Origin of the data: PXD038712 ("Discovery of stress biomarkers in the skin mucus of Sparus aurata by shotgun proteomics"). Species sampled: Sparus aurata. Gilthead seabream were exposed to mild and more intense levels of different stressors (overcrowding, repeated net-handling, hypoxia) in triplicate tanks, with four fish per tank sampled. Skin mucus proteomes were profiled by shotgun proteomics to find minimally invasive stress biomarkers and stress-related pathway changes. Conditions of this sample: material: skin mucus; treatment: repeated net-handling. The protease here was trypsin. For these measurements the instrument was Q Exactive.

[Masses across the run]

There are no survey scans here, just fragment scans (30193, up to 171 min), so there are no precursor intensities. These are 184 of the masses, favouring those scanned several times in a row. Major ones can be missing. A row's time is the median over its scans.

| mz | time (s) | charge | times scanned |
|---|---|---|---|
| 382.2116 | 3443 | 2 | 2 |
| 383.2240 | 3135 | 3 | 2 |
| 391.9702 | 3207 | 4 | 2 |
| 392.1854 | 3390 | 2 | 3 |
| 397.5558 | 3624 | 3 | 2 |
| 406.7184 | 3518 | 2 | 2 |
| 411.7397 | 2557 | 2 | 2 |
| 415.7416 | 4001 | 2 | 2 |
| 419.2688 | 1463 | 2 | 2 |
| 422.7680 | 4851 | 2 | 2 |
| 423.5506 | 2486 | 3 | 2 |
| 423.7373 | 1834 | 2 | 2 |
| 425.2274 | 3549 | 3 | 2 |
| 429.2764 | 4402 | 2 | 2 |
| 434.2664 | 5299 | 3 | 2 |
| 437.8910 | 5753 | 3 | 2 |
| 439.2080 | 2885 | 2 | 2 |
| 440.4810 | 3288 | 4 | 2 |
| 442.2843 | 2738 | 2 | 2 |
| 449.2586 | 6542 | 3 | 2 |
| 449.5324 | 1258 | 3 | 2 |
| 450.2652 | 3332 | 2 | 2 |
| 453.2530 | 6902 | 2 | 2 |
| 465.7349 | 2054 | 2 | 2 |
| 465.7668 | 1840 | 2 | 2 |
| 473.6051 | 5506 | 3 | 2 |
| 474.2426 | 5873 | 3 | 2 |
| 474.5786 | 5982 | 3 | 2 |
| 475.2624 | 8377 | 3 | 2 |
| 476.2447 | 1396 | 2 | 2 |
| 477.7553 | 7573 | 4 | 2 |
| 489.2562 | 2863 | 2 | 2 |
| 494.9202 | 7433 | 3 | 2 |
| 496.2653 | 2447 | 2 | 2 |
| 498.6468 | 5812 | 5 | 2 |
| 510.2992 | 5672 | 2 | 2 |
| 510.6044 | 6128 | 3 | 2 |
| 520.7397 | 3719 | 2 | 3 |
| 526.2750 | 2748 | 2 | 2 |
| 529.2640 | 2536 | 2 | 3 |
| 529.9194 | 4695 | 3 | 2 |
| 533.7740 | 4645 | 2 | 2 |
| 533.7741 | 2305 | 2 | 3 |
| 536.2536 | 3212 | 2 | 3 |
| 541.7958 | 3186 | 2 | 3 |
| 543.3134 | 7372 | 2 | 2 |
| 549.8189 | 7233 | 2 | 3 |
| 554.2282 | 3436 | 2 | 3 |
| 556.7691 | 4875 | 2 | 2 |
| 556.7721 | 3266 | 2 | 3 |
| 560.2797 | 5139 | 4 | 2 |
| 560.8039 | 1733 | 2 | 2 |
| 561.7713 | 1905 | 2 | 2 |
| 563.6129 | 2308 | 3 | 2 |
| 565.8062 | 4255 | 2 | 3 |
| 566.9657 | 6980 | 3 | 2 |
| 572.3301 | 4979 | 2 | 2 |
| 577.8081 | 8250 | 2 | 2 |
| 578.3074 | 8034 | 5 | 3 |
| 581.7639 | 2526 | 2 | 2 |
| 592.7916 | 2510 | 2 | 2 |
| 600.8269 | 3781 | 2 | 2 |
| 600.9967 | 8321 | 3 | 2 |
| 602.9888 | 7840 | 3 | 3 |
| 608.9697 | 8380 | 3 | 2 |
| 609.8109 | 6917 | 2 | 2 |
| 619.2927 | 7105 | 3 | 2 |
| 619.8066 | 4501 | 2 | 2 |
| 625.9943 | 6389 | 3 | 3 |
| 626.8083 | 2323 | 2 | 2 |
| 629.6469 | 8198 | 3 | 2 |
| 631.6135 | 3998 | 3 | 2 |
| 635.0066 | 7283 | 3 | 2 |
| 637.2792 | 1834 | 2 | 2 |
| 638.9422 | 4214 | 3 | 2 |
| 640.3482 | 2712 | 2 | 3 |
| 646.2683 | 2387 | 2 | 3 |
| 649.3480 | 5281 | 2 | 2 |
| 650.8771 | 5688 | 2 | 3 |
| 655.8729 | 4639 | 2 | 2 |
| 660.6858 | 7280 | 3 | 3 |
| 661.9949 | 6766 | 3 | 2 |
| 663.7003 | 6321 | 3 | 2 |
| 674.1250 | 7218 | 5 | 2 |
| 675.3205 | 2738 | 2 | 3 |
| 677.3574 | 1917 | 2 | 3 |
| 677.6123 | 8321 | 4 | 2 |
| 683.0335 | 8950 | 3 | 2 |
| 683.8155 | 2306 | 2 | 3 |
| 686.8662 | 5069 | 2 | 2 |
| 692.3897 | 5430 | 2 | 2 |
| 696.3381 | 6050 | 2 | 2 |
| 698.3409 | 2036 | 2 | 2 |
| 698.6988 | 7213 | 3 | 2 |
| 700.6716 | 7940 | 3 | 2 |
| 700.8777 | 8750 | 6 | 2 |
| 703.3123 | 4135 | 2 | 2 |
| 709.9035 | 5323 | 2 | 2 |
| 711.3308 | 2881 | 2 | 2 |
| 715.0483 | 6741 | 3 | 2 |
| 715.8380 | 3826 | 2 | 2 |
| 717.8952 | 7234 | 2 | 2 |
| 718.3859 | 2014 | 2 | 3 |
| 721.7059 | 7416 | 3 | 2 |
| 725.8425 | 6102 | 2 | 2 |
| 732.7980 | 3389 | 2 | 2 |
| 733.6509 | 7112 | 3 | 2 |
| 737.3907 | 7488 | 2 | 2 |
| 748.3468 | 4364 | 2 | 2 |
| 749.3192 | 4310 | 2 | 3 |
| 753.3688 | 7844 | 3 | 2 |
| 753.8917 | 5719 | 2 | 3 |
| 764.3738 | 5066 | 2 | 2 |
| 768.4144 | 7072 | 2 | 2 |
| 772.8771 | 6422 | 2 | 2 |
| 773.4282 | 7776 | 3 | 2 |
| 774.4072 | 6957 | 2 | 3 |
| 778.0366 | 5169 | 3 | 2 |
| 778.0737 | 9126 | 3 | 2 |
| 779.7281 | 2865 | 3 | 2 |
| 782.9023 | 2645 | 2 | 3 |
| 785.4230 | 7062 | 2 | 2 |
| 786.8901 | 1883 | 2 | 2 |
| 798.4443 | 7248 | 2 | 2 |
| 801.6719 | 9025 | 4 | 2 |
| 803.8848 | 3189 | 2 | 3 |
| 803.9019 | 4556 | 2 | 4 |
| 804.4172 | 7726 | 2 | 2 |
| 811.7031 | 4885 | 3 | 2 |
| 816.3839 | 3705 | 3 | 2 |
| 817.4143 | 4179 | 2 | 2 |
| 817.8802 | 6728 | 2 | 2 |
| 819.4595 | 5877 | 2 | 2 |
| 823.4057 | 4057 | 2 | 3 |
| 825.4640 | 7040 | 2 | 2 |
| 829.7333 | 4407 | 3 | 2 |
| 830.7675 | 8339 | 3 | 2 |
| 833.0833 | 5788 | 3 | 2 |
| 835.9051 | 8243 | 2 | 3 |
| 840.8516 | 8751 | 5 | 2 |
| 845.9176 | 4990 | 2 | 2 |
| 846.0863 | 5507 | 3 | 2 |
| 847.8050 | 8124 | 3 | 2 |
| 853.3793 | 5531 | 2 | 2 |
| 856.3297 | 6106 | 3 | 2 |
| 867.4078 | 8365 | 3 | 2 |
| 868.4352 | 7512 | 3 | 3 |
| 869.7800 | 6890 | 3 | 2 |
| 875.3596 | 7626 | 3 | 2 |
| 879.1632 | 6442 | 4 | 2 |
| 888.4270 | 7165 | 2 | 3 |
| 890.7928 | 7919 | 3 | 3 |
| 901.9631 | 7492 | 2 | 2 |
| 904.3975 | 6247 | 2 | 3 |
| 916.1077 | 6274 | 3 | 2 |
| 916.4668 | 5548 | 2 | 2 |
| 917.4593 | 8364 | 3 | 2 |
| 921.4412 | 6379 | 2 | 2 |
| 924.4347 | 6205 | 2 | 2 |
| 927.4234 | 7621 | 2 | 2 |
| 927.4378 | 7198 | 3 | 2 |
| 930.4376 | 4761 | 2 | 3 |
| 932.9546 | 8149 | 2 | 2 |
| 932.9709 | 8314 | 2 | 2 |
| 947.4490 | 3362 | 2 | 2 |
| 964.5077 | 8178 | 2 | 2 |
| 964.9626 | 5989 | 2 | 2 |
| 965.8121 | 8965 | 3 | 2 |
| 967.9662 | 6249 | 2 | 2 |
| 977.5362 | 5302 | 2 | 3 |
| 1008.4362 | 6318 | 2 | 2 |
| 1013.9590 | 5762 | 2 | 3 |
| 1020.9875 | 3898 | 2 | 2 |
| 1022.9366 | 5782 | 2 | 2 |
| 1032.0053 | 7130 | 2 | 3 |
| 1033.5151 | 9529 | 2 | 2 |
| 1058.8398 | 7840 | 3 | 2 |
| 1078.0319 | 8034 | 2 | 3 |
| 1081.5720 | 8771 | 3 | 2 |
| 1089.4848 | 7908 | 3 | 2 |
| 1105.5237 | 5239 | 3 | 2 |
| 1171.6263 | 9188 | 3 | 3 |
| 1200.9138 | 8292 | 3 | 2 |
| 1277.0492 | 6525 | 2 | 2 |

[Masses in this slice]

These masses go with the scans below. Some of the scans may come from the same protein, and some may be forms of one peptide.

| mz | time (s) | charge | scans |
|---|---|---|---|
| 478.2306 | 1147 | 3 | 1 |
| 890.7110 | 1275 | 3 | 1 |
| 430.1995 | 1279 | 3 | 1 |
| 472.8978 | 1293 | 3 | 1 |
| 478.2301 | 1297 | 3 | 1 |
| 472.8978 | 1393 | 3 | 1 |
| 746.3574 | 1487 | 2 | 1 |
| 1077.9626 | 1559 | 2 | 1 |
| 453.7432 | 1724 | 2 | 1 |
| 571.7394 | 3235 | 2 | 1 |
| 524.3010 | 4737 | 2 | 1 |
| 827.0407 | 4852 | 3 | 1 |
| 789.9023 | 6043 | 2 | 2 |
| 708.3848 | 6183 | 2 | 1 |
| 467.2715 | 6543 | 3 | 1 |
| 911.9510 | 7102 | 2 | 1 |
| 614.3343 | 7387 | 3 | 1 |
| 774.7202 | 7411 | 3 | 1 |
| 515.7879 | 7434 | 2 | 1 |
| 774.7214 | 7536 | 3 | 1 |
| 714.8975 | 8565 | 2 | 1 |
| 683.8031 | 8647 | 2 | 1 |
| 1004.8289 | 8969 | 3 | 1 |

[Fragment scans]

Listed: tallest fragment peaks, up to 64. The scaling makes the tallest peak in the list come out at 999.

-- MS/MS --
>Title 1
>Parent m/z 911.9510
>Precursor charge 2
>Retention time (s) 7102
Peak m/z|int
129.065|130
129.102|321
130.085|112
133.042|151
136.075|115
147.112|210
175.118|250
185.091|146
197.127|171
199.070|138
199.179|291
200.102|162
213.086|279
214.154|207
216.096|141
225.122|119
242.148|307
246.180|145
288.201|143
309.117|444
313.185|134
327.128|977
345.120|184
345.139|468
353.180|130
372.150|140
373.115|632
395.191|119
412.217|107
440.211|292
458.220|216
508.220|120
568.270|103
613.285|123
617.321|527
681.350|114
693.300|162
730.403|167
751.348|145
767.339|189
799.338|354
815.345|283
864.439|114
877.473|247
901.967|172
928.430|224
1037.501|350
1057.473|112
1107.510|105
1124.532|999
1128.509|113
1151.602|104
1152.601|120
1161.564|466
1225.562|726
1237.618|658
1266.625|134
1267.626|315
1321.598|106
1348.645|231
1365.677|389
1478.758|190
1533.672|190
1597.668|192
Peptide candidates:
#1 ESQLQLSC(cam)FINQEVK, 99%
From: Ubiquitin carboxyl-terminal hydrolase (USP14, A0A671Y160)
Peak assignments: y9 (1124.532), b3-H2O (327.128), y10 (1237.618), y5 (617.321), b3 (345.139), y11 (1365.677), y8 (1037.501), y1-H2O (129.102), QL internal (242.148), b4-H2O (440.211), y7 (877.473), y11-NH3 (1348.645), b4 (458.220), y1 (147.112), QL-CO internal (214.154), y12 (1478.758), y6 (730.403), C(cam) immonium (133.042), y2 (246.180), SQ internal (216.096), NQE internal (372.150), b2-H2O (199.070), LSC(cam)F internal (508.220), b6-H2O (681.350), y1-NH3 (130.085), y9-NH3 (1107.510), b5-H2O (568.270)
Probably mixed in: LIPDC(cam)PAELAMM(ox)YQR, 2+, precursor 912.42. Ions: y1 (175.118), y6 (815.345), y7 (928.430), y8 (1057.473), y9 (1128.509), y10 (1225.562), y13 (1597.668)

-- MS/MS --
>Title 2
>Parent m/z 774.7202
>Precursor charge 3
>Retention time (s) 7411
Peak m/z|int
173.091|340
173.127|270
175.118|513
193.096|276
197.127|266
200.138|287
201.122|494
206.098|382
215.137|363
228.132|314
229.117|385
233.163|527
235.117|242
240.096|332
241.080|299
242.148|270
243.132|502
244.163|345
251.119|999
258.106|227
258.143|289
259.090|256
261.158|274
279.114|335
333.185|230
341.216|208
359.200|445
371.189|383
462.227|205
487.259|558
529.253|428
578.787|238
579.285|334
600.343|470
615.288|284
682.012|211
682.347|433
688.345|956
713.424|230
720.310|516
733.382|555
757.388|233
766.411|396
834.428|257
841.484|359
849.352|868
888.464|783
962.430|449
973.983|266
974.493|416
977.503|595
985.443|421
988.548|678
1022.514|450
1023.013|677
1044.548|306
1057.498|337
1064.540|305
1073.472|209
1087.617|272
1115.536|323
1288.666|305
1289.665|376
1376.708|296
Peptide candidates:
#1 MFPPDRNSIGYGVLSPSDLEK, 90%
From: Calpain-1 catalytic subunit-like (LOC115565931, A0A671WT99)
Peak assignments: a2 (251.119), y6 (688.345), y8 (888.464), y19^2 13C (1023.013), y19^2 (1022.514), y19^3 13C (682.347), y18^2 13C (974.493), b2 (279.114), y10 (1044.548), y2-H2O (258.143), y18^2 (973.983), y19^3 (682.012)

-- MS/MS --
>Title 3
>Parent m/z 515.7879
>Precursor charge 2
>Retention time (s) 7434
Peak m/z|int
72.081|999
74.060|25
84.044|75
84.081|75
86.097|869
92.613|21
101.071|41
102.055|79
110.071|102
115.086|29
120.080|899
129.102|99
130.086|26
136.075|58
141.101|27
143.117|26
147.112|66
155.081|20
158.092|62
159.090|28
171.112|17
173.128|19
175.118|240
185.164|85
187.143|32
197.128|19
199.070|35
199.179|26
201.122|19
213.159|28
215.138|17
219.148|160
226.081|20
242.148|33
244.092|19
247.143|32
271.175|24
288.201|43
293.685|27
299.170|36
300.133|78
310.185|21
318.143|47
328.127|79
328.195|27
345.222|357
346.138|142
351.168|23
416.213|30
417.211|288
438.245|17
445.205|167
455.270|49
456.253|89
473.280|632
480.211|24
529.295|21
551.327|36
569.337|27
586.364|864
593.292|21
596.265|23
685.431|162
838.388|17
Peptide candidates:
#1 (pyro)-QSFVIQGLR, 99%
From: Calpain-1 catalytic subunit-like (LOC115565931, A0A671WT99)
Peak assignments: V immonium (72.081), F immonium (120.080), L/I immonium (86.097), y5 (586.364), y4 (473.280), y3 (345.222), a4 (417.211), y1 (175.118), b4 (445.205), y6 (685.431), FV-CO internal (219.148), b3 (346.138), y4-NH3 (456.253), VI-CO internal (185.164), b3-H2O (328.127), a1 (84.044), y1-NH3 (158.092), y4-H2O (455.270), a3 (318.143), y2 (288.201), Q immonium (101.071), IQG internal (299.170), b2 (199.070), IQ internal (242.148), FV internal (247.143), VI internal (213.159), y3-NH3 (328.195), y5^2 (293.685), y5-NH3 (569.337), GL-CO internal (143.117), y2-NH3 (271.175), GL internal (171.112)

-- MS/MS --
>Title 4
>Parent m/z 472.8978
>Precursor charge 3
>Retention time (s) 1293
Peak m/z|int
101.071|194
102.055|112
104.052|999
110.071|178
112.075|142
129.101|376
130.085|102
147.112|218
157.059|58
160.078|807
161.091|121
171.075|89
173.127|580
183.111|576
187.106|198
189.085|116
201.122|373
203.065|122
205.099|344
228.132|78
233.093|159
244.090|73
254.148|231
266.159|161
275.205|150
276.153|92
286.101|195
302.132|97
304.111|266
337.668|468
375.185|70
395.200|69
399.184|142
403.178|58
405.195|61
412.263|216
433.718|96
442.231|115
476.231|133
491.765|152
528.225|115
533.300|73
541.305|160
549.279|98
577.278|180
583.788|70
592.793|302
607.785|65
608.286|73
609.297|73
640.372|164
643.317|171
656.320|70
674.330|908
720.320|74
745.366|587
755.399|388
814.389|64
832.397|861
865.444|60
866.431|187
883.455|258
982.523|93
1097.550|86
Peptide candidates:
#1 MTSDVQDVEHKK, 99%
From: Calpain-1 catalytic subunit-like (LOC115565931, A0A671WT99)
Peak assignments: M immonium (104.052), y6 (755.399), y1-H2O (129.101), a2 (205.099), y10^2 (592.793), TSD internal (304.111), y7 (883.455), y1 (147.112), y3 (412.263), TSD-H2O internal (286.101), Q immonium (101.071), y7-NH3 (866.431), H immonium (110.071), y11^2 (643.317), y5 (640.372), y4 (541.305), b2 (233.093), y8^2 (491.765), y2 (275.205), y7^2 (442.231), E immonium (102.055), y1-NH3 (130.085), y9^2 (549.279), SDV internal (302.132), y7-NH3^2 (433.718), y8 (982.523), y9 (1097.550), y10-H2O^2 (583.788), EHK internal (395.200), y7-H2O (865.444), TSDV internal (403.178)
Probably mixed in: ISAPTAEEK, 2+, precursor 473.25. Ions: b2 (201.122), y2 (276.153), y3 (405.195), y4 (476.231), y5 (577.278), y6 (674.330), y7 (745.366), y8 (832.397)

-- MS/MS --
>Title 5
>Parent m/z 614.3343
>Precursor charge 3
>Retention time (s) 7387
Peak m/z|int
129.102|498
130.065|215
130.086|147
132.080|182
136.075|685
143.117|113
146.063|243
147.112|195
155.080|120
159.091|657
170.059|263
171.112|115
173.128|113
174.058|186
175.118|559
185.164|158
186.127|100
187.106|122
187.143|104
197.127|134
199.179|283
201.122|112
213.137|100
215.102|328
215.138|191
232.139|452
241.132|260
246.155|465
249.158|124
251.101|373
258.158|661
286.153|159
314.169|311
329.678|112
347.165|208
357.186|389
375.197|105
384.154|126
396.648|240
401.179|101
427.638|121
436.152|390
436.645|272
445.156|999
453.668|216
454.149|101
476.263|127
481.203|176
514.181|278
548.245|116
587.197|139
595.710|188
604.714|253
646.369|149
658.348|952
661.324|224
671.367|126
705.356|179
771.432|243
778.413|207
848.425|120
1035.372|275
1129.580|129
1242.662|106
Peptide candidates:
#1 WVDVVIDDKLPTIN(deam)GR, 99%
From: Calpain-1 catalytic subunit-like (LOC115565931, A0A671WT99)
Peak assignments: y6 (658.348), a2 (258.158), W immonium (159.091), y1 (175.118), y2 (232.139), VDV internal (314.169), y7 (771.432), y3 (347.165), y14^2 (778.413), b2 (286.153), y10 (1129.580), y12^2 (671.367), y6^2 (329.678), y11 (1242.662), b3 (401.179)

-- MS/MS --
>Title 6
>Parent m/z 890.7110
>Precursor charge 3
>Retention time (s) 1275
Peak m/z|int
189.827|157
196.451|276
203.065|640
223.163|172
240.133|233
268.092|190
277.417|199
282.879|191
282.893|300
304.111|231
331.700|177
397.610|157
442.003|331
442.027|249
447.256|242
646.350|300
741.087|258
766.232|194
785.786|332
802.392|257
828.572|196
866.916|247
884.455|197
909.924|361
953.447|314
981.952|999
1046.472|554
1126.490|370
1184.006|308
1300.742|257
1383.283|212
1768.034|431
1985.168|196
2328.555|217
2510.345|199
Peptide candidates:
#1 SDTDC(cam)EGSSESENQRENVAQTAQK, 90%
From: DIS3-like exonuclease 2 (dis3l2, A0A671VHZ4)
Peak assignments: y18^2 (981.952), b2 (203.065), y19^2 (1046.472), y20^2 (1126.490), y16^2 (909.924), y17^2 (953.447), y21^2 (1184.006), y6 (646.350), y4 (447.256), b3 (304.111)

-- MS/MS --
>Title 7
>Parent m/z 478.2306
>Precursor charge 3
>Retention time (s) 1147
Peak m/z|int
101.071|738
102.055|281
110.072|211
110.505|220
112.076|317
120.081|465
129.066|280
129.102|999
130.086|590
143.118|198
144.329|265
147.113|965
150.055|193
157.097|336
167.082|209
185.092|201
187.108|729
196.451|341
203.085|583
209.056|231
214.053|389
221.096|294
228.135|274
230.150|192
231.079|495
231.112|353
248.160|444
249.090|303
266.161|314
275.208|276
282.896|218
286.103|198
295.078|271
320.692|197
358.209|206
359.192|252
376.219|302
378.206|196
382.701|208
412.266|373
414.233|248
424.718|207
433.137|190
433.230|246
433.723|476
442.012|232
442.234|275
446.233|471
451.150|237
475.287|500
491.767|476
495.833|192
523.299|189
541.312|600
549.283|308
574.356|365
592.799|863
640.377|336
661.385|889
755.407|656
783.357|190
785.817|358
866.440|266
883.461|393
Compared with scan 4, the neutral mass is about 16.00 Da heavier. The peaks in common include that scan's y4, y5, y6, y7, y7^2, y8^2, y9^2 and y10^2. Moved by the same mass: scan 4's b2 to 249.090.
Peptide candidates:
#1 M(ox)TSDVQDVEHKK, 99%
From: Calpain-1 catalytic subunit-like (LOC115565931, A0A671WT99)
Peak assignments: y1-H2O (129.102), y1 (147.113), y10^2 (592.799), Q immonium (101.071), y6 (755.407), y4 (541.312), y1-NH3 (130.086), b2-H2O (231.079), y8^2 (491.767), y7-NH3^2 (433.723), y7 (883.461), y3 (412.266), y5 (640.377), HK internal (266.161), y9^2 (549.283), b2 (249.090), a2 (221.096), E immonium (102.055), y2 (275.208), y7^2 (442.234), VQ internal (228.135), y7-NH3 (866.440), y7-H2O^2 (433.230), b4 (451.150), H immonium (110.072), b2-CH4SO (185.092), y5^2 (320.692), y6^2 (378.206), b4-H2O (433.137), y4-H2O (523.299)

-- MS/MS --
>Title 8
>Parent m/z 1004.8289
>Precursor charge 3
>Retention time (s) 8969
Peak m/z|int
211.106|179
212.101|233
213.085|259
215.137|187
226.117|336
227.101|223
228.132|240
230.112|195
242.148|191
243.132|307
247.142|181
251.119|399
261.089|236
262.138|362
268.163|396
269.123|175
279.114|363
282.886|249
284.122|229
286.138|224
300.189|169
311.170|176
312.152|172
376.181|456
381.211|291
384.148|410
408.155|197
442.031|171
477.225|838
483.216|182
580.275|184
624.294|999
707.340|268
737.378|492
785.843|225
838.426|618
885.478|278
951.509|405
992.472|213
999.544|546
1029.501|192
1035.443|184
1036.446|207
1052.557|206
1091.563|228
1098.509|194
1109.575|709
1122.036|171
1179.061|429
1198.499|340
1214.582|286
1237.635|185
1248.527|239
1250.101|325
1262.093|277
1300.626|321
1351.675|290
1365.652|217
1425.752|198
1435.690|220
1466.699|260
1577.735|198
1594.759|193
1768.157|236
Peptide candidates:
#1 FMESLVVADIAELQDNQGTLTLFTNDK, 99%
From: Aminomethyltransferase (AMT, A0A671YXI7)
Peak assignments: y5 (624.294), y4 (477.225), y10 (1109.575), y7 (838.426), y6 (737.378), y3 (376.181), y8 (951.509), a2 (251.119), b2 (279.114), y2 (262.138), EL internal (243.132), y12 (1351.675), b6 (707.340), y13 (1466.699), ME internal (261.089), y10-H2O (1091.563), VAD internal (286.138), b9 (992.472), y9 (1052.557), y14-NH3 (1577.735), b3 (408.155), y4-H2O^2 (230.112), y14 (1594.759), LQ internal (242.148), TL internal (215.137), y11 (1237.635), SLV internal (300.189)

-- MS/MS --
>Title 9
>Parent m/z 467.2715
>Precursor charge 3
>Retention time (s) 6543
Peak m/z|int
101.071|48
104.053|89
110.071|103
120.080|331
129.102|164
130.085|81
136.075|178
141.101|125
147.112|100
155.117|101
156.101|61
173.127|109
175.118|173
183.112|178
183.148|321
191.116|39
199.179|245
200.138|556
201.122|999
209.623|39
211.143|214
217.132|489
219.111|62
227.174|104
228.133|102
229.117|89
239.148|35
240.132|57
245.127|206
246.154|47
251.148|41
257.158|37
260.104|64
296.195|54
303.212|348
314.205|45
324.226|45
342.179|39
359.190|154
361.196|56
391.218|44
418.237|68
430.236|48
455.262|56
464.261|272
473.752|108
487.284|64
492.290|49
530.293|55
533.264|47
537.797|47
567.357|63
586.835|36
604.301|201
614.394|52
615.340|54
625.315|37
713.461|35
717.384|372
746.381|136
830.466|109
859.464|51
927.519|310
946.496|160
Peptide candidates:
#1 NILLSLMQKPDK, 99%
From: Calpain-1 catalytic subunit-like (LOC115565931, A0A671WT99)
Peak assignments: a2 (200.138), y1-H2O (129.102), y8 (946.496), y3 (359.190), y6 (746.381), y8^2 (473.752), b2 (228.133), y1 (147.112), M immonium (104.053), y1-NH3 (130.085), y4 (487.284), y9^2 (530.293), y5 (615.340), LLS-H2O internal (296.195), y7 (859.464), y7^2 (430.236), Q immonium (101.071), LLS internal (314.205), y10^2 (586.835)
Probably mixed in: DLPFPIIADDKR, 3+, precursor 467.26. Ions: y1 (175.118), b2 (229.117), y2 (303.212), y3 (418.237), y4 (533.264), y5 (604.301), y6 (717.384), y7 (830.466), y8 (927.519)

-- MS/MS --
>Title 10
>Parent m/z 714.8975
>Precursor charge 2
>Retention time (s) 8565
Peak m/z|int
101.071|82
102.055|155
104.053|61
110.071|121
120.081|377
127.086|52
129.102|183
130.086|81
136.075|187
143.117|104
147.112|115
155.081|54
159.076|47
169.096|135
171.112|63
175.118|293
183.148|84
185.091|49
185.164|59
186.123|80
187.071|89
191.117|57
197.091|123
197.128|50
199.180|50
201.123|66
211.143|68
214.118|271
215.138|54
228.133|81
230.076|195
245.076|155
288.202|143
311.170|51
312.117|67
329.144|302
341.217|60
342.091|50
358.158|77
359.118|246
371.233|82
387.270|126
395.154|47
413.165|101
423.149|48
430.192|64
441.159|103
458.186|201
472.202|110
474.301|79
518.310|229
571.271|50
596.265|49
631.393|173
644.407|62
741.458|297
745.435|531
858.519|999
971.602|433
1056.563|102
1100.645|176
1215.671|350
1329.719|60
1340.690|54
Peptide candidates:
#1 VNDEILNLMVLR, 99%
From: Calpain-1 catalytic subunit-like (LOC115565931, A0A671WT99)
Peak assignments: y7 (858.519), y6 (745.435), y8 (971.602), y10 (1215.671), b3 (329.144), y1 (175.118), b2 (214.118), NDE internal (359.118), y4 (518.310), b4 (458.186), ND internal (230.076), y9 (1100.645), y5 (631.393), DE internal (245.076), E immonium (102.055), y2 (288.202), y3 (387.270), b2-NH3 (197.091), NDEI internal (472.202), b4-NH3 (441.159), LN internal (228.133), a2 (186.123), DEI internal (358.158), b3-NH3 (312.117), a4 (430.192), M immonium (104.053), y11 (1329.719), ILN internal (341.217), b5 (571.271)
Probably mixed in: EGGLGEAVLSAVGEEPGIVVTR, 3+, precursor 713.71. Ions: b2 (187.071), y4 (474.301), y6 (644.407), y7 (741.458), y10 (1056.563)

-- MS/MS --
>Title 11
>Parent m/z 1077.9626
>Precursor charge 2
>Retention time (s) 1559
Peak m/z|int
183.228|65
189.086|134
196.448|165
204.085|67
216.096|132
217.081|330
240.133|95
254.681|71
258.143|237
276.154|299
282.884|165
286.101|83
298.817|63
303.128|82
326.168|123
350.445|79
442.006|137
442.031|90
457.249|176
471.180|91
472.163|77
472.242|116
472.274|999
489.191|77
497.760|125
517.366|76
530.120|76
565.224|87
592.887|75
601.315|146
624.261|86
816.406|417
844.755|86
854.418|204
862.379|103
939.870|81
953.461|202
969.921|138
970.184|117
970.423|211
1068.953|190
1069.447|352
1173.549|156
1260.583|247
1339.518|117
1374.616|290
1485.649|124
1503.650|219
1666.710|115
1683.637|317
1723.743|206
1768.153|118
Peptide candidates:
#1 SESQGYENSGYHSQEPVEK, 99%
From: Calpain-1 catalytic subunit-like (LOC115565931, A0A671WT99)
Peak assignments: y4 (472.274), y7 (816.406), p-NH3^2 (1069.447), b2 (217.081), b15 (1683.637), y2 (276.154), y12 (1374.616), y11 (1260.583), y2-H2O (258.143), y13 (1503.650), y17^2 13C (970.423), y15 (1723.743), y8 (953.461), p-H2O^2 (1068.953), y10 (1173.549), y5 (601.315), y17^2 (969.921), a2 (189.086), SQ internal (216.096), y13-H2O (1485.649), EPV internal (326.168), b12 (1339.518), y14 (1666.710), y15^2 (862.379), b5-H2O (471.180), b3-H2O (286.101), b5-NH3 (472.163), b5 (489.191)

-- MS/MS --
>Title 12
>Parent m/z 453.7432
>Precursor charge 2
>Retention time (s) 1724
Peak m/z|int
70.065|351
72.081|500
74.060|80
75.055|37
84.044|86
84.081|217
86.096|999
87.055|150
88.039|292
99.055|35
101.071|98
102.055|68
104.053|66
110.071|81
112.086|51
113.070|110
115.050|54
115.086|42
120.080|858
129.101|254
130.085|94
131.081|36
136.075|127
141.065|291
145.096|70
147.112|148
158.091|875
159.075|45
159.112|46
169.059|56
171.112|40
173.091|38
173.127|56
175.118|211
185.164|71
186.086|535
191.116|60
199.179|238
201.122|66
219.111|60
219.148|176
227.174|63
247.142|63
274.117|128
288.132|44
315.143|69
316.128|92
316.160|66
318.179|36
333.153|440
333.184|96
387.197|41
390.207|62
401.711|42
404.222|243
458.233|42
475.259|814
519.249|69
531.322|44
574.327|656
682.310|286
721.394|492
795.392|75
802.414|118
Peptide candidates:
#1 NAFVAAGTR, 99%
From: Calpain-1 catalytic subunit-like (LOC115565931, A0A671WT99)
Peak assignments: a2 (158.091), F immonium (120.080), y5 (475.259), y6 (574.327), b2 (186.086), V immonium (72.081), y7 (721.394), b3 (333.153), GT-H2O internal (141.065), y4 (404.222), y1 (175.118), FV-CO internal (219.148), a1 (87.055), y3 (333.184), b3-NH3 (316.128), T immonium (74.060), b3-H2O (315.143), y3-NH3 (316.160), FV internal (247.142), AF-CO internal (191.116), AF internal (219.111), b2-NH3 (169.059), R-NH3 immonium (112.086), GT internal (159.075), y5-NH3 (458.233), y4-NH3 (387.197), VA internal (171.112), GT-CO internal (131.081), AFV internal (318.179)

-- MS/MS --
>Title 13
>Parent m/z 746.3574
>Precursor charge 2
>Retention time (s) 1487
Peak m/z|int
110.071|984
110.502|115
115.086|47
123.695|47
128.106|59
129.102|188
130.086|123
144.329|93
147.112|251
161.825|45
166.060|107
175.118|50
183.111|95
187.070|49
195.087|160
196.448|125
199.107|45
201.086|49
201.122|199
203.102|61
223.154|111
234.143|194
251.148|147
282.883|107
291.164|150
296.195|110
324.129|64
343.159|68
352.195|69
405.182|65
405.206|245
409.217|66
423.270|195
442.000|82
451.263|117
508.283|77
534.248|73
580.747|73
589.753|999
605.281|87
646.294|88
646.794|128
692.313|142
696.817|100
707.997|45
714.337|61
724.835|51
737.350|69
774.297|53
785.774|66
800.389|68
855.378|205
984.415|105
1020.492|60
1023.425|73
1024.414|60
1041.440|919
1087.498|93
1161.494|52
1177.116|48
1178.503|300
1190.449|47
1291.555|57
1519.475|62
Peptide candidates:
#1 VTIHGEYSAENGSK, 99%
From: Calpain-1 catalytic subunit-like (LOC115565931, A0A671WT99)
Peak assignments: y11^2 (589.753), H immonium (110.071), y10 (1041.440), y11 (1178.503), y1 (147.112), y4 (405.206), y8 (855.378), b2 (201.122), a4 (423.270), y2 (234.143), y1-H2O (129.102), HG internal (195.087), y3 (291.164), IH internal (251.148), y7 (692.313), y12^2 13C (646.794), y1-NH3 (130.086), b4 (451.263), IH-CO internal (223.154), b3-H2O (296.195), y9 (984.415), y13^2 (696.817), b2-H2O (183.111), b10 (1087.498), y12^2 (646.294), y6 (605.281), b5 (508.283), y5 (534.248), y11-H2O^2 (580.747), y10-H2O (1023.425), TIH internal (352.195), p-H2O^2 (737.350), b7 (800.389), TIHG internal (409.217), HGE internal (324.129), y10-NH3 (1024.414), AE internal (201.086), GE internal (187.070)

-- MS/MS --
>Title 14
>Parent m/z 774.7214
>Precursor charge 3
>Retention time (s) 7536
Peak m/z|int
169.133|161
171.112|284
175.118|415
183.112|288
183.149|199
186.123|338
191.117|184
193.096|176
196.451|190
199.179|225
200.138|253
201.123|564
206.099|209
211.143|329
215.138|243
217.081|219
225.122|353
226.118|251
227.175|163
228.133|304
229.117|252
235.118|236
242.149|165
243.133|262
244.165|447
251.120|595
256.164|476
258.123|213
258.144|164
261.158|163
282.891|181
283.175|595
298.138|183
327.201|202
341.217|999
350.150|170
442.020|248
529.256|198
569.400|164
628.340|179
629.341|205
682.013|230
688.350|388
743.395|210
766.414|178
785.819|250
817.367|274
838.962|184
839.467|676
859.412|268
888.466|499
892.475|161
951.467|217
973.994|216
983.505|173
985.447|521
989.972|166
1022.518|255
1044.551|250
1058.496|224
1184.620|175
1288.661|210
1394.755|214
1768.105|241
The same precursor as scan 2, but 2 min later. The peaks in common include that scan's y6, y8, y10, y18^2, y19^2 and y19^3.
Peptide candidates:
#1 MFPPDRNSIGYGVLSPSDLEK, 90%
From: Calpain-1 catalytic subunit-like (LOC115565931, A0A671WT99)
Peak assignments: a2 (251.120), y8 (888.466), y6 (688.350), y19^2 (1022.518), y10 (1044.551), y19^3 (682.013), b9 (1058.496), y18^2 (973.994), y2-H2O (258.144)

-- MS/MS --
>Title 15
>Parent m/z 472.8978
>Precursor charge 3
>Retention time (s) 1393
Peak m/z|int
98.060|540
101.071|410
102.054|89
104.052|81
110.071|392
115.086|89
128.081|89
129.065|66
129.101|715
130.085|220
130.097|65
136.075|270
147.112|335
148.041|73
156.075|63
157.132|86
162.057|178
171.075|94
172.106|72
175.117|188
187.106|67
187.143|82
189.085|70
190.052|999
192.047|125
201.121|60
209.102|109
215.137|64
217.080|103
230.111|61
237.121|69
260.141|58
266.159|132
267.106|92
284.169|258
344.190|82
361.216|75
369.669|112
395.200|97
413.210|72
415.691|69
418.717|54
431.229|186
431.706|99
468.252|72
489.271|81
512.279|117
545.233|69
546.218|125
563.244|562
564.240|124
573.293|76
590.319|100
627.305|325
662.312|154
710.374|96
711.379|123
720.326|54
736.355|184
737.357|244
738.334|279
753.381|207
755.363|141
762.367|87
Peptide candidates:
#1 KMTSDVQDVEHK, 99%
From: Calpain-1 catalytic subunit-like (LOC115565931, A0A671WT99)
Peak assignments: y1-H2O (129.101), b5 (563.244), Q immonium (101.071), H immonium (110.071), y1 (147.112), y5 (627.305), y6-NH3 (738.334), y2 (284.169), y6-H2O (737.357), y1-NH3 (130.085), b6 (662.312), y6 (755.363), y2-H2O (266.159), b5-NH3 (546.218), y4 (512.279), y6-NH3^2 (369.669), y3-H2O (395.200), E immonium (102.054), M immonium (104.052), y3 (413.210), b5-H2O (545.233), b2 (260.141), y7-H2O^2 (418.717)

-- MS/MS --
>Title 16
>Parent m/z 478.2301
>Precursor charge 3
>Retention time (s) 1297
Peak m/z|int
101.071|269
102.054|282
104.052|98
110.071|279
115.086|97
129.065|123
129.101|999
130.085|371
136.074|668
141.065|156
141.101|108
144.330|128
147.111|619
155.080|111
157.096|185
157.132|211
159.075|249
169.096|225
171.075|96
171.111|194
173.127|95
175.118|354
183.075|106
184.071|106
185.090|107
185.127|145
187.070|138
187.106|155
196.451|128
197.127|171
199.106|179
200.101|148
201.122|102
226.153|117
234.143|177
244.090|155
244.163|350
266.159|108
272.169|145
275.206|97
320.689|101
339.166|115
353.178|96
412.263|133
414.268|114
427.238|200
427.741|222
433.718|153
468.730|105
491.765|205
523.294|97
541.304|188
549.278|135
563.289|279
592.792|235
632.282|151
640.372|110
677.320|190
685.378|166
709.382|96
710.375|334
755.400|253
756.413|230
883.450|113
The same precursor as scan 7, but 2 min later. The peaks in common include that scan's y4, y5, y5^2, y6, y7, y8^2, y9^2 and y10^2.
Peptide candidates:
#1 M(ox)TSDVQDVEHKK, 99%
From: Calpain-1 catalytic subunit-like (LOC115565931, A0A671WT99)
Peak assignments: y1-H2O (129.101), y1 (147.111), y1-NH3 (130.085), E immonium (102.054), H immonium (110.071), Q immonium (101.071), y6 (755.400), y10^2 (592.792), y8^2 (491.765), y4 (541.304), y7-NH3^2 (433.718), y9^2 (549.278), y3 (412.263), y7 (883.450), y5 (640.372), b2-CH4SO (185.090), y5^2 (320.689), M immonium (104.052), y4-H2O (523.294), y2 (275.206)

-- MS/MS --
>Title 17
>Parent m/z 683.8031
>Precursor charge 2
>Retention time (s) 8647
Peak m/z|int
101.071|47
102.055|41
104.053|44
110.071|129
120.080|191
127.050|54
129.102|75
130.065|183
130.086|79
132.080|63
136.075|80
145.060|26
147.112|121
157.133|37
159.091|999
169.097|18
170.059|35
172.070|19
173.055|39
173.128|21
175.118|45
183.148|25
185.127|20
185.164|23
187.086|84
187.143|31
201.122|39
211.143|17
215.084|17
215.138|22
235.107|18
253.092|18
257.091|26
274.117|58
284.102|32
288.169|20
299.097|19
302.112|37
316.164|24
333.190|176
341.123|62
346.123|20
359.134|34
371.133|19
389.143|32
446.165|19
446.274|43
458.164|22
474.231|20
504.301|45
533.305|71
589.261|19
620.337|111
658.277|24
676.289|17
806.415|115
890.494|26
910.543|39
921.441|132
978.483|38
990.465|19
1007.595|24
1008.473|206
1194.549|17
Peptide candidates:
#1 GDWSDWSSLWK, 90%
From: Calpain-1 catalytic subunit-like (LOC115565931, A0A671WT99)
Peak assignments: W immonium (159.091), y8 (1008.473), y2 (333.190), y7 (921.441), y1 (147.112), y6 (806.415), y5 (620.337), y1-NH3 (130.086), y1-H2O (129.102), y4 (533.305), b3-H2O (341.123), WS internal (274.117), y3 (446.274), SL internal (201.122), b2 (173.055), DW internal (302.112), b3 (359.134), DWS internal (389.143), a2 (145.060), y2-NH3 (316.164), SL-CO internal (173.128), WSSL internal (474.231), y9-NH3^2 (589.261), b4 (446.165), DWS-H2O internal (371.133), y8-H2O (990.465), y9 (1194.549)

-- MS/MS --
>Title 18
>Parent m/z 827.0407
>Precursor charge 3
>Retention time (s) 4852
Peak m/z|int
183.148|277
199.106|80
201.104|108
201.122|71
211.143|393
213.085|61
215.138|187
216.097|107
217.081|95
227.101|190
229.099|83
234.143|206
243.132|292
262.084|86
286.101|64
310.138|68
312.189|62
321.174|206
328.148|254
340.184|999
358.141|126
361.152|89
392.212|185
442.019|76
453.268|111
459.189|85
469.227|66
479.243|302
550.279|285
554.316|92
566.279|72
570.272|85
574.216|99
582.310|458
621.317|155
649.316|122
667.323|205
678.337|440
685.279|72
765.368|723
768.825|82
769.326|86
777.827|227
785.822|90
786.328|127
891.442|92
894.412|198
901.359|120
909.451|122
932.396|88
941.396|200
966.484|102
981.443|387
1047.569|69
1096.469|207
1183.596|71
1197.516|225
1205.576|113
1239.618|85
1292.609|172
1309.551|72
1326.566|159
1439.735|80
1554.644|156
Peptide candidates:
#1 LEPLEPETPM(ox)ETDSESGAASASSK, 99%
From: Ubiquitin carboxyl-terminal hydrolase (USP14, A0A671Y160)
Peak assignments: b3 (340.184), y9 (765.368), b5 (582.310), y8 (678.337), PL internal (211.143), y11 (981.443), y5 (479.243), b2 (243.132), y6 (550.279), PL-CO internal (183.148), PET internal (328.148), y13 (1197.516), y12 (1096.469), y2 (234.143), y3 (321.174), PLEPET internal (667.323), y10 (894.412), EP internal (227.101), a2 (215.138), y4 (392.212), y14 (1326.566), y7 (621.317), y16^2 13C (786.328), b8 (909.451), b4 (453.268), SGA internal (216.097), TD internal (217.081), a5 (554.316), b8-H2O (891.442), y16^2 (785.822), TP internal (199.106), PLEPE internal (566.279), PET-H2O internal (310.138), EPLE internal (469.227), a3 (312.189)

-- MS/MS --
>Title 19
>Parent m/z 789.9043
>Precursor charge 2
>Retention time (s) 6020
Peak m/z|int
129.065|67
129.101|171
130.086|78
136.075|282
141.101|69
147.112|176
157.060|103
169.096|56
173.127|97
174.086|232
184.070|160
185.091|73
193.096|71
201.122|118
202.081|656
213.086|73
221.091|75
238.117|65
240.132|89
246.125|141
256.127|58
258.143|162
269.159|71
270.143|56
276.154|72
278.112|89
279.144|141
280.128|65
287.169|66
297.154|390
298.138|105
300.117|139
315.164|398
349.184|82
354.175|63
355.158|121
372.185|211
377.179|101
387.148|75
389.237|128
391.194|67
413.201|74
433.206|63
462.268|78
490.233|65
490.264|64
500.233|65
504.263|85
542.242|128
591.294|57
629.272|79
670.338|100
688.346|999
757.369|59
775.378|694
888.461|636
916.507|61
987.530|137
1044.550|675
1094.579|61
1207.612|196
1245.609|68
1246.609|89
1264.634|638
Compared with scan 2, the neutral mass is about 743.34 Da lighter. Recurring here: scan 2's y6, y8 and y10.
Peptide candidates:
#1 NSIGYGVLSPSDLEK, 99%
From: Calpain-1 catalytic subunit-like (LOC115565931, A0A671WT99)
Peak assignments: y6 (688.346), y7 (775.378), y10 (1044.550), b2 (202.081), y12 (1264.634), y8 (888.461), b3 (315.164), b3-H2O (297.154), Y immonium (136.075), a2 (174.086), b4 (372.185), y11 (1207.612), y1 (147.112), y1-H2O (129.101), y2-H2O (258.143), b2-H2O (184.070), PSD internal (300.117), y9 (987.530), y3 (389.237), PSDLE internal (542.242), b4-NH3 (355.158), SI internal (201.122), b3-NH3 (298.138), GYGV internal (377.179), y6-H2O (670.338), SI-CO internal (173.127), GYG internal (278.112), y4 (504.263), y1-NH3 (130.086), GY internal (221.091), SPSD internal (387.148), PSDL internal (413.201), SP internal (185.091), y2 (276.154), GY-CO internal (193.096), IGYG internal (391.194), a3 (287.169), b4-H2O (354.175), y7-H2O (757.369), y5 (591.294)

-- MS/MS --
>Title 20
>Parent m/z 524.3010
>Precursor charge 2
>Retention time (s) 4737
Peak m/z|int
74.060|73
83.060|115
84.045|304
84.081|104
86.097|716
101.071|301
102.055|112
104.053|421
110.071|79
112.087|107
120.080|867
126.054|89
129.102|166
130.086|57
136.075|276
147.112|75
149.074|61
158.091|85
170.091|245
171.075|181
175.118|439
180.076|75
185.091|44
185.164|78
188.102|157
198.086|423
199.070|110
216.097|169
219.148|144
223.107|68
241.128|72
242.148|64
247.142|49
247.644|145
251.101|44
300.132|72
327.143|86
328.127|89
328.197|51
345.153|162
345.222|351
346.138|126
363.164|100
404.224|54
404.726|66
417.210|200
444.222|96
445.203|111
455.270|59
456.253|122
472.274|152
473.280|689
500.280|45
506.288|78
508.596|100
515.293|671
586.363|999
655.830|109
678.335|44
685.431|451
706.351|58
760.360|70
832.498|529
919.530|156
Relative to scan 3, this peptide measures about 17.03 Da heavier. Recurring here: scan 3's y1, y3, y4, y5 and y6. Shifted by that mass: scan 3's b2 to 216.097, b3 to 363.164.
Peptide candidates:
#1 QSFVIQGLR, 99%
From: Calpain-1 catalytic subunit-like (LOC115565931, A0A671WT99)
Peak assignments: y5 (586.363), F immonium (120.080), L/I immonium (86.097), y4 (473.280), p-H2O^2 (515.293), y7 (832.498), y6 (685.431), y1 (175.118), b2-H2O (198.086), y3 (345.222), Q-NH3 immonium (84.045), a1 (101.071), b2 (216.097), b3-H2O (345.153), a2 (188.102), y8 (919.530), FV-CO internal (219.148), b3-NH3 (346.138), y4-NH3 (456.253), b4-NH3 (445.203), b2-NH3 (199.070), R-NH3 immonium (112.087), b3 (363.164), b4-H2O (444.222), y1-NH3 (158.091), IQ internal (242.148), y4-H2O (455.270), y3-NH3 (328.197), FV internal (247.142)

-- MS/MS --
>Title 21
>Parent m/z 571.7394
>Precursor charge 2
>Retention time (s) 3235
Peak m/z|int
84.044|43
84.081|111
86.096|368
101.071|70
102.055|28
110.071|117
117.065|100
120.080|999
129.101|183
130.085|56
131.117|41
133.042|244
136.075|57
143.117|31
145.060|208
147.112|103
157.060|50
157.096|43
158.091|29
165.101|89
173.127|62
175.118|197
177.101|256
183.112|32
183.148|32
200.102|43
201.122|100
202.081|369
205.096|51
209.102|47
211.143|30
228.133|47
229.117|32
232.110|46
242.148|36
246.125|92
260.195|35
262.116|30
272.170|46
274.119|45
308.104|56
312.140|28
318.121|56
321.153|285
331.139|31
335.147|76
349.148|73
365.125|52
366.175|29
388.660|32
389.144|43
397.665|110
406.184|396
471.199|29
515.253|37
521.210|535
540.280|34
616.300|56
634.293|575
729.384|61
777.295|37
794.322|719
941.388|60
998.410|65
Peptide candidates:
#1 SGGFC(cam)LDAC(cam)R, 99%
From: Calpain-1 catalytic subunit-like (LOC115565931, A0A671WT99)
Peak assignments: F immonium (120.080), y6 (794.322), y5 (634.293), y4 (521.210), y3 (406.184), b3 (202.081), L/I immonium (86.096), a4 (321.153), GF-CO internal (177.101), C(cam) immonium (133.042), b2 (145.060), y1 (175.118), y6^2 (397.665), LD-CO internal (201.122), a2 (117.065), C(cam)L-CO internal (246.125), y2 (335.147), b4 (349.148), y8 (998.410), y7 (941.388), FC(cam) internal (308.104), y2-NH3 (318.121), GFC(cam) internal (365.125), GF internal (205.096), C(cam)L internal (274.119), C(cam)LD internal (389.144), y6-NH3 (777.295), LD internal (229.117), y6-H2O^2 (388.660), b4-H2O (331.139), GGF internal (262.116), y1-NH3 (158.091), y7^2 (471.199)

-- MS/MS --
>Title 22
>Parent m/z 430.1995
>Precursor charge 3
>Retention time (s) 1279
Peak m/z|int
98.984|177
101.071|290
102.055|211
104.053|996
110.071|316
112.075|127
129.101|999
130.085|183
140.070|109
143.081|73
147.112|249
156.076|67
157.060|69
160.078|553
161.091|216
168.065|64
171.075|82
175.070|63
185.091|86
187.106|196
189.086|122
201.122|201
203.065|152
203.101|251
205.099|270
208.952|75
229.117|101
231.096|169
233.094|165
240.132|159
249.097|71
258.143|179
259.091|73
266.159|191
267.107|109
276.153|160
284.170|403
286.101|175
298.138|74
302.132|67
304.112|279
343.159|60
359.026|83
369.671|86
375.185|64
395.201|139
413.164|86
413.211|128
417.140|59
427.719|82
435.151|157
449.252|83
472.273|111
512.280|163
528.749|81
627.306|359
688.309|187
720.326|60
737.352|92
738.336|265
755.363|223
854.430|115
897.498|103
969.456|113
Relative to scan 4, this peptide measures about 128.09 Da lighter. Shared peaks include scan 4's b2 and y1. Shifted by that mass: that scan's y3 to 284.170 (y2 here), y4 to 413.211 (y3 here), y5 to 512.280 (y4 here), y6 to 627.306 (y5 here), y7 to 755.363 (y6 here).
Peptide candidates:
#1 MTSDVQDVEHK, 99%
From: Calpain-1 catalytic subunit-like (LOC115565931, A0A671WT99)
Peak assignments: y1-H2O (129.101), M immonium (104.053), y2 (284.170), y5 (627.306), H immonium (110.071), Q immonium (101.071), TSD internal (304.112), a2 (205.099), y6-NH3 (738.336), y1 (147.112), y6 (755.363), TS-CO internal (161.091), E immonium (102.055), VE-CO internal (201.122), y2-H2O (266.159), y1-NH3 (130.085), TSD-H2O internal (286.101), b2 (233.094), y4 (512.280), b4 (435.151), SD internal (203.065), y3-H2O (395.201), y3 (413.211), TS internal (189.086), y7 (854.430), y8 (969.456), EH internal (267.107), VE internal (229.117), y6-H2O (737.352), y6-NH3^2 (369.671), TS-H2O internal (171.075), y7^2 (427.719), y9^2 (528.749), EH-H2O internal (249.097), SDV internal (302.132), SD-CO internal (175.070), DVQ internal (343.159), b4-H2O (417.140)

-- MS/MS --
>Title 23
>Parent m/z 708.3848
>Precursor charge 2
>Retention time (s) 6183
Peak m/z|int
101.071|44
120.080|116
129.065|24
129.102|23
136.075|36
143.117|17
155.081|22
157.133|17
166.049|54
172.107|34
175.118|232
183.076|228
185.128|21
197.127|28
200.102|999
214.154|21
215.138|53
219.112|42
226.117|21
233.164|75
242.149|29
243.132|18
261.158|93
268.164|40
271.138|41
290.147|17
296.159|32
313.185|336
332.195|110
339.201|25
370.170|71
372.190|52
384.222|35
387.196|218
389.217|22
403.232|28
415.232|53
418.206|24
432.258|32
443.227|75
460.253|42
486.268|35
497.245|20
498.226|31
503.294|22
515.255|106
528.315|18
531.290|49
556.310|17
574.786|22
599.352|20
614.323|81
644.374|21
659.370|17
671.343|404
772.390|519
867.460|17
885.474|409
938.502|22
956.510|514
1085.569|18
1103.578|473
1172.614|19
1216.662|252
Peptide candidates:
#1 AQLFALTGVQPDR, 99%
From: Ubiquitin carboxyl-terminal hydrolase (USP14, A0A671Y160)
Peak assignments: b2 (200.102), y7 (772.390), y9 (956.510), y10 (1103.578), y8 (885.474), y6 (671.343), b3 (313.185), y11 (1216.662), y1 (175.118), b2-NH3 (183.076), y3 (387.196), F immonium (120.080), LFA internal (332.195), y4 (515.255), LF internal (261.158), y5 (614.323), LF-CO internal (233.164), b4-NH3 (443.227), y3-NH3 (370.170), LT internal (215.138), b5 (531.290), Q immonium (101.071), FA internal (219.112), b4 (460.253), a2 (172.107), b3-NH3 (296.159), a4 (432.258), y4-NH3 (498.226), QL internal (242.149), LT-H2O internal (197.127), a5 (503.294), y9-H2O (938.502), QLF internal (389.217), AL internal (185.128), QP internal (226.117), b6 (644.374), QL-CO internal (214.154), y4-H2O (497.245), y10-H2O (1085.569), y8-H2O (867.460), AL-CO internal (157.133), y2 (290.147)

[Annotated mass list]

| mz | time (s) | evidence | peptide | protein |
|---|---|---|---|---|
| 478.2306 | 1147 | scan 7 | M(ox)TSDVQDVEHKK | Calpain-1 catalytic subunit-like (A0A671WT99) |
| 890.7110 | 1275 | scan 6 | SDTDC(cam)EGSSESENQRENVAQTAQK | dis3l2 |
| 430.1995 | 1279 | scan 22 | MTSDVQDVEHK | Calpain-1 catalytic subunit-like (A0A671WT99) |
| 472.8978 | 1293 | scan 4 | MTSDVQDVEHKK | Calpain-1 catalytic subunit-like (A0A671WT99) |
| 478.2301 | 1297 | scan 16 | M(ox)TSDVQDVEHKK | Calpain-1 catalytic subunit-like (A0A671WT99) |
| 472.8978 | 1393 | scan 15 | KMTSDVQDVEHK | Calpain-1 catalytic subunit-like (A0A671WT99) |
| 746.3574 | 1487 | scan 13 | VTIHGEYSAENGSK | Calpain-1 catalytic subunit-like (A0A671WT99) |
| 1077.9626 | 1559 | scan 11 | SESQGYENSGYHSQEPVEK | Calpain-1 catalytic subunit-like (A0A671WT99) |
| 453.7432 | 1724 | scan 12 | NAFVAAGTR | Calpain-1 catalytic subunit-like (A0A671WT99) |
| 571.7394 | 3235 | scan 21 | SGGFC(cam)LDAC(cam)R | Calpain-1 catalytic subunit-like (A0A671WT99) |
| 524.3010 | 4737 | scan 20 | QSFVIQGLR | Calpain-1 catalytic subunit-like (A0A671WT99) |
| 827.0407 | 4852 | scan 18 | LEPLEPETPM(ox)ETDSESGAASASSK | USP14 |
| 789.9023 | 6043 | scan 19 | NSIGYGVLSPSDLEK | Calpain-1 catalytic subunit-like (A0A671WT99) |
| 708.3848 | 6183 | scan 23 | AQLFALTGVQPDR | USP14 |
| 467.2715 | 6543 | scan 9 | NILLSLMQKPDK | Calpain-1 catalytic subunit-like (A0A671WT99) |
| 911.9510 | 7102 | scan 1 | ESQLQLSC(cam)FINQEVK | USP14 |
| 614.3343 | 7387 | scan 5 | WVDVVIDDKLPTIN(deam)GR | Calpain-1 catalytic subunit-like (A0A671WT99) |
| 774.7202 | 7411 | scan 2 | MFPPDRNSIGYGVLSPSDLEK | Calpain-1 catalytic subunit-like (A0A671WT99) |
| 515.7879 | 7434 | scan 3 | (pyro)-QSFVIQGLR | Calpain-1 catalytic subunit-like (A0A671WT99) |
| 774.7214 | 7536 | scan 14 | MFPPDRNSIGYGVLSPSDLEK | Calpain-1 catalytic subunit-like (A0A671WT99) |
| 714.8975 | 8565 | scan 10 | VNDEILNLMVLR | Calpain-1 catalytic subunit-like (A0A671WT99) |
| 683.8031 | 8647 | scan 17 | GDWSDWSSLWK | Calpain-1 catalytic subunit-like (A0A671WT99) |
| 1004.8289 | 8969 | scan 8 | FMESLVVADIAELQDNQGTLTLFTNDK | AMT |

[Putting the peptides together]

- Scans 1, 18 and 23: 3 peptides of Ubiquitin carboxyl-terminal hydrolase (USP14, A0A671Y160). These scans cover residues 31-43, 215-238 and 269-283 of its 491 residues.
- Scans 2, 3, 4, 5, 7, 9, 10, 11, 12, 13, 14, 15, 16, 17, 19, 20, 21 and 22: 14 peptides of Calpain-1 catalytic subunit-like (LOC115565931, A0A671WT99). These scans cover residues 39-47, 52-72, 149-164, 294-304, 388-413, 499-517, 519-531, 564-573 and 624-644 of its 694 residues.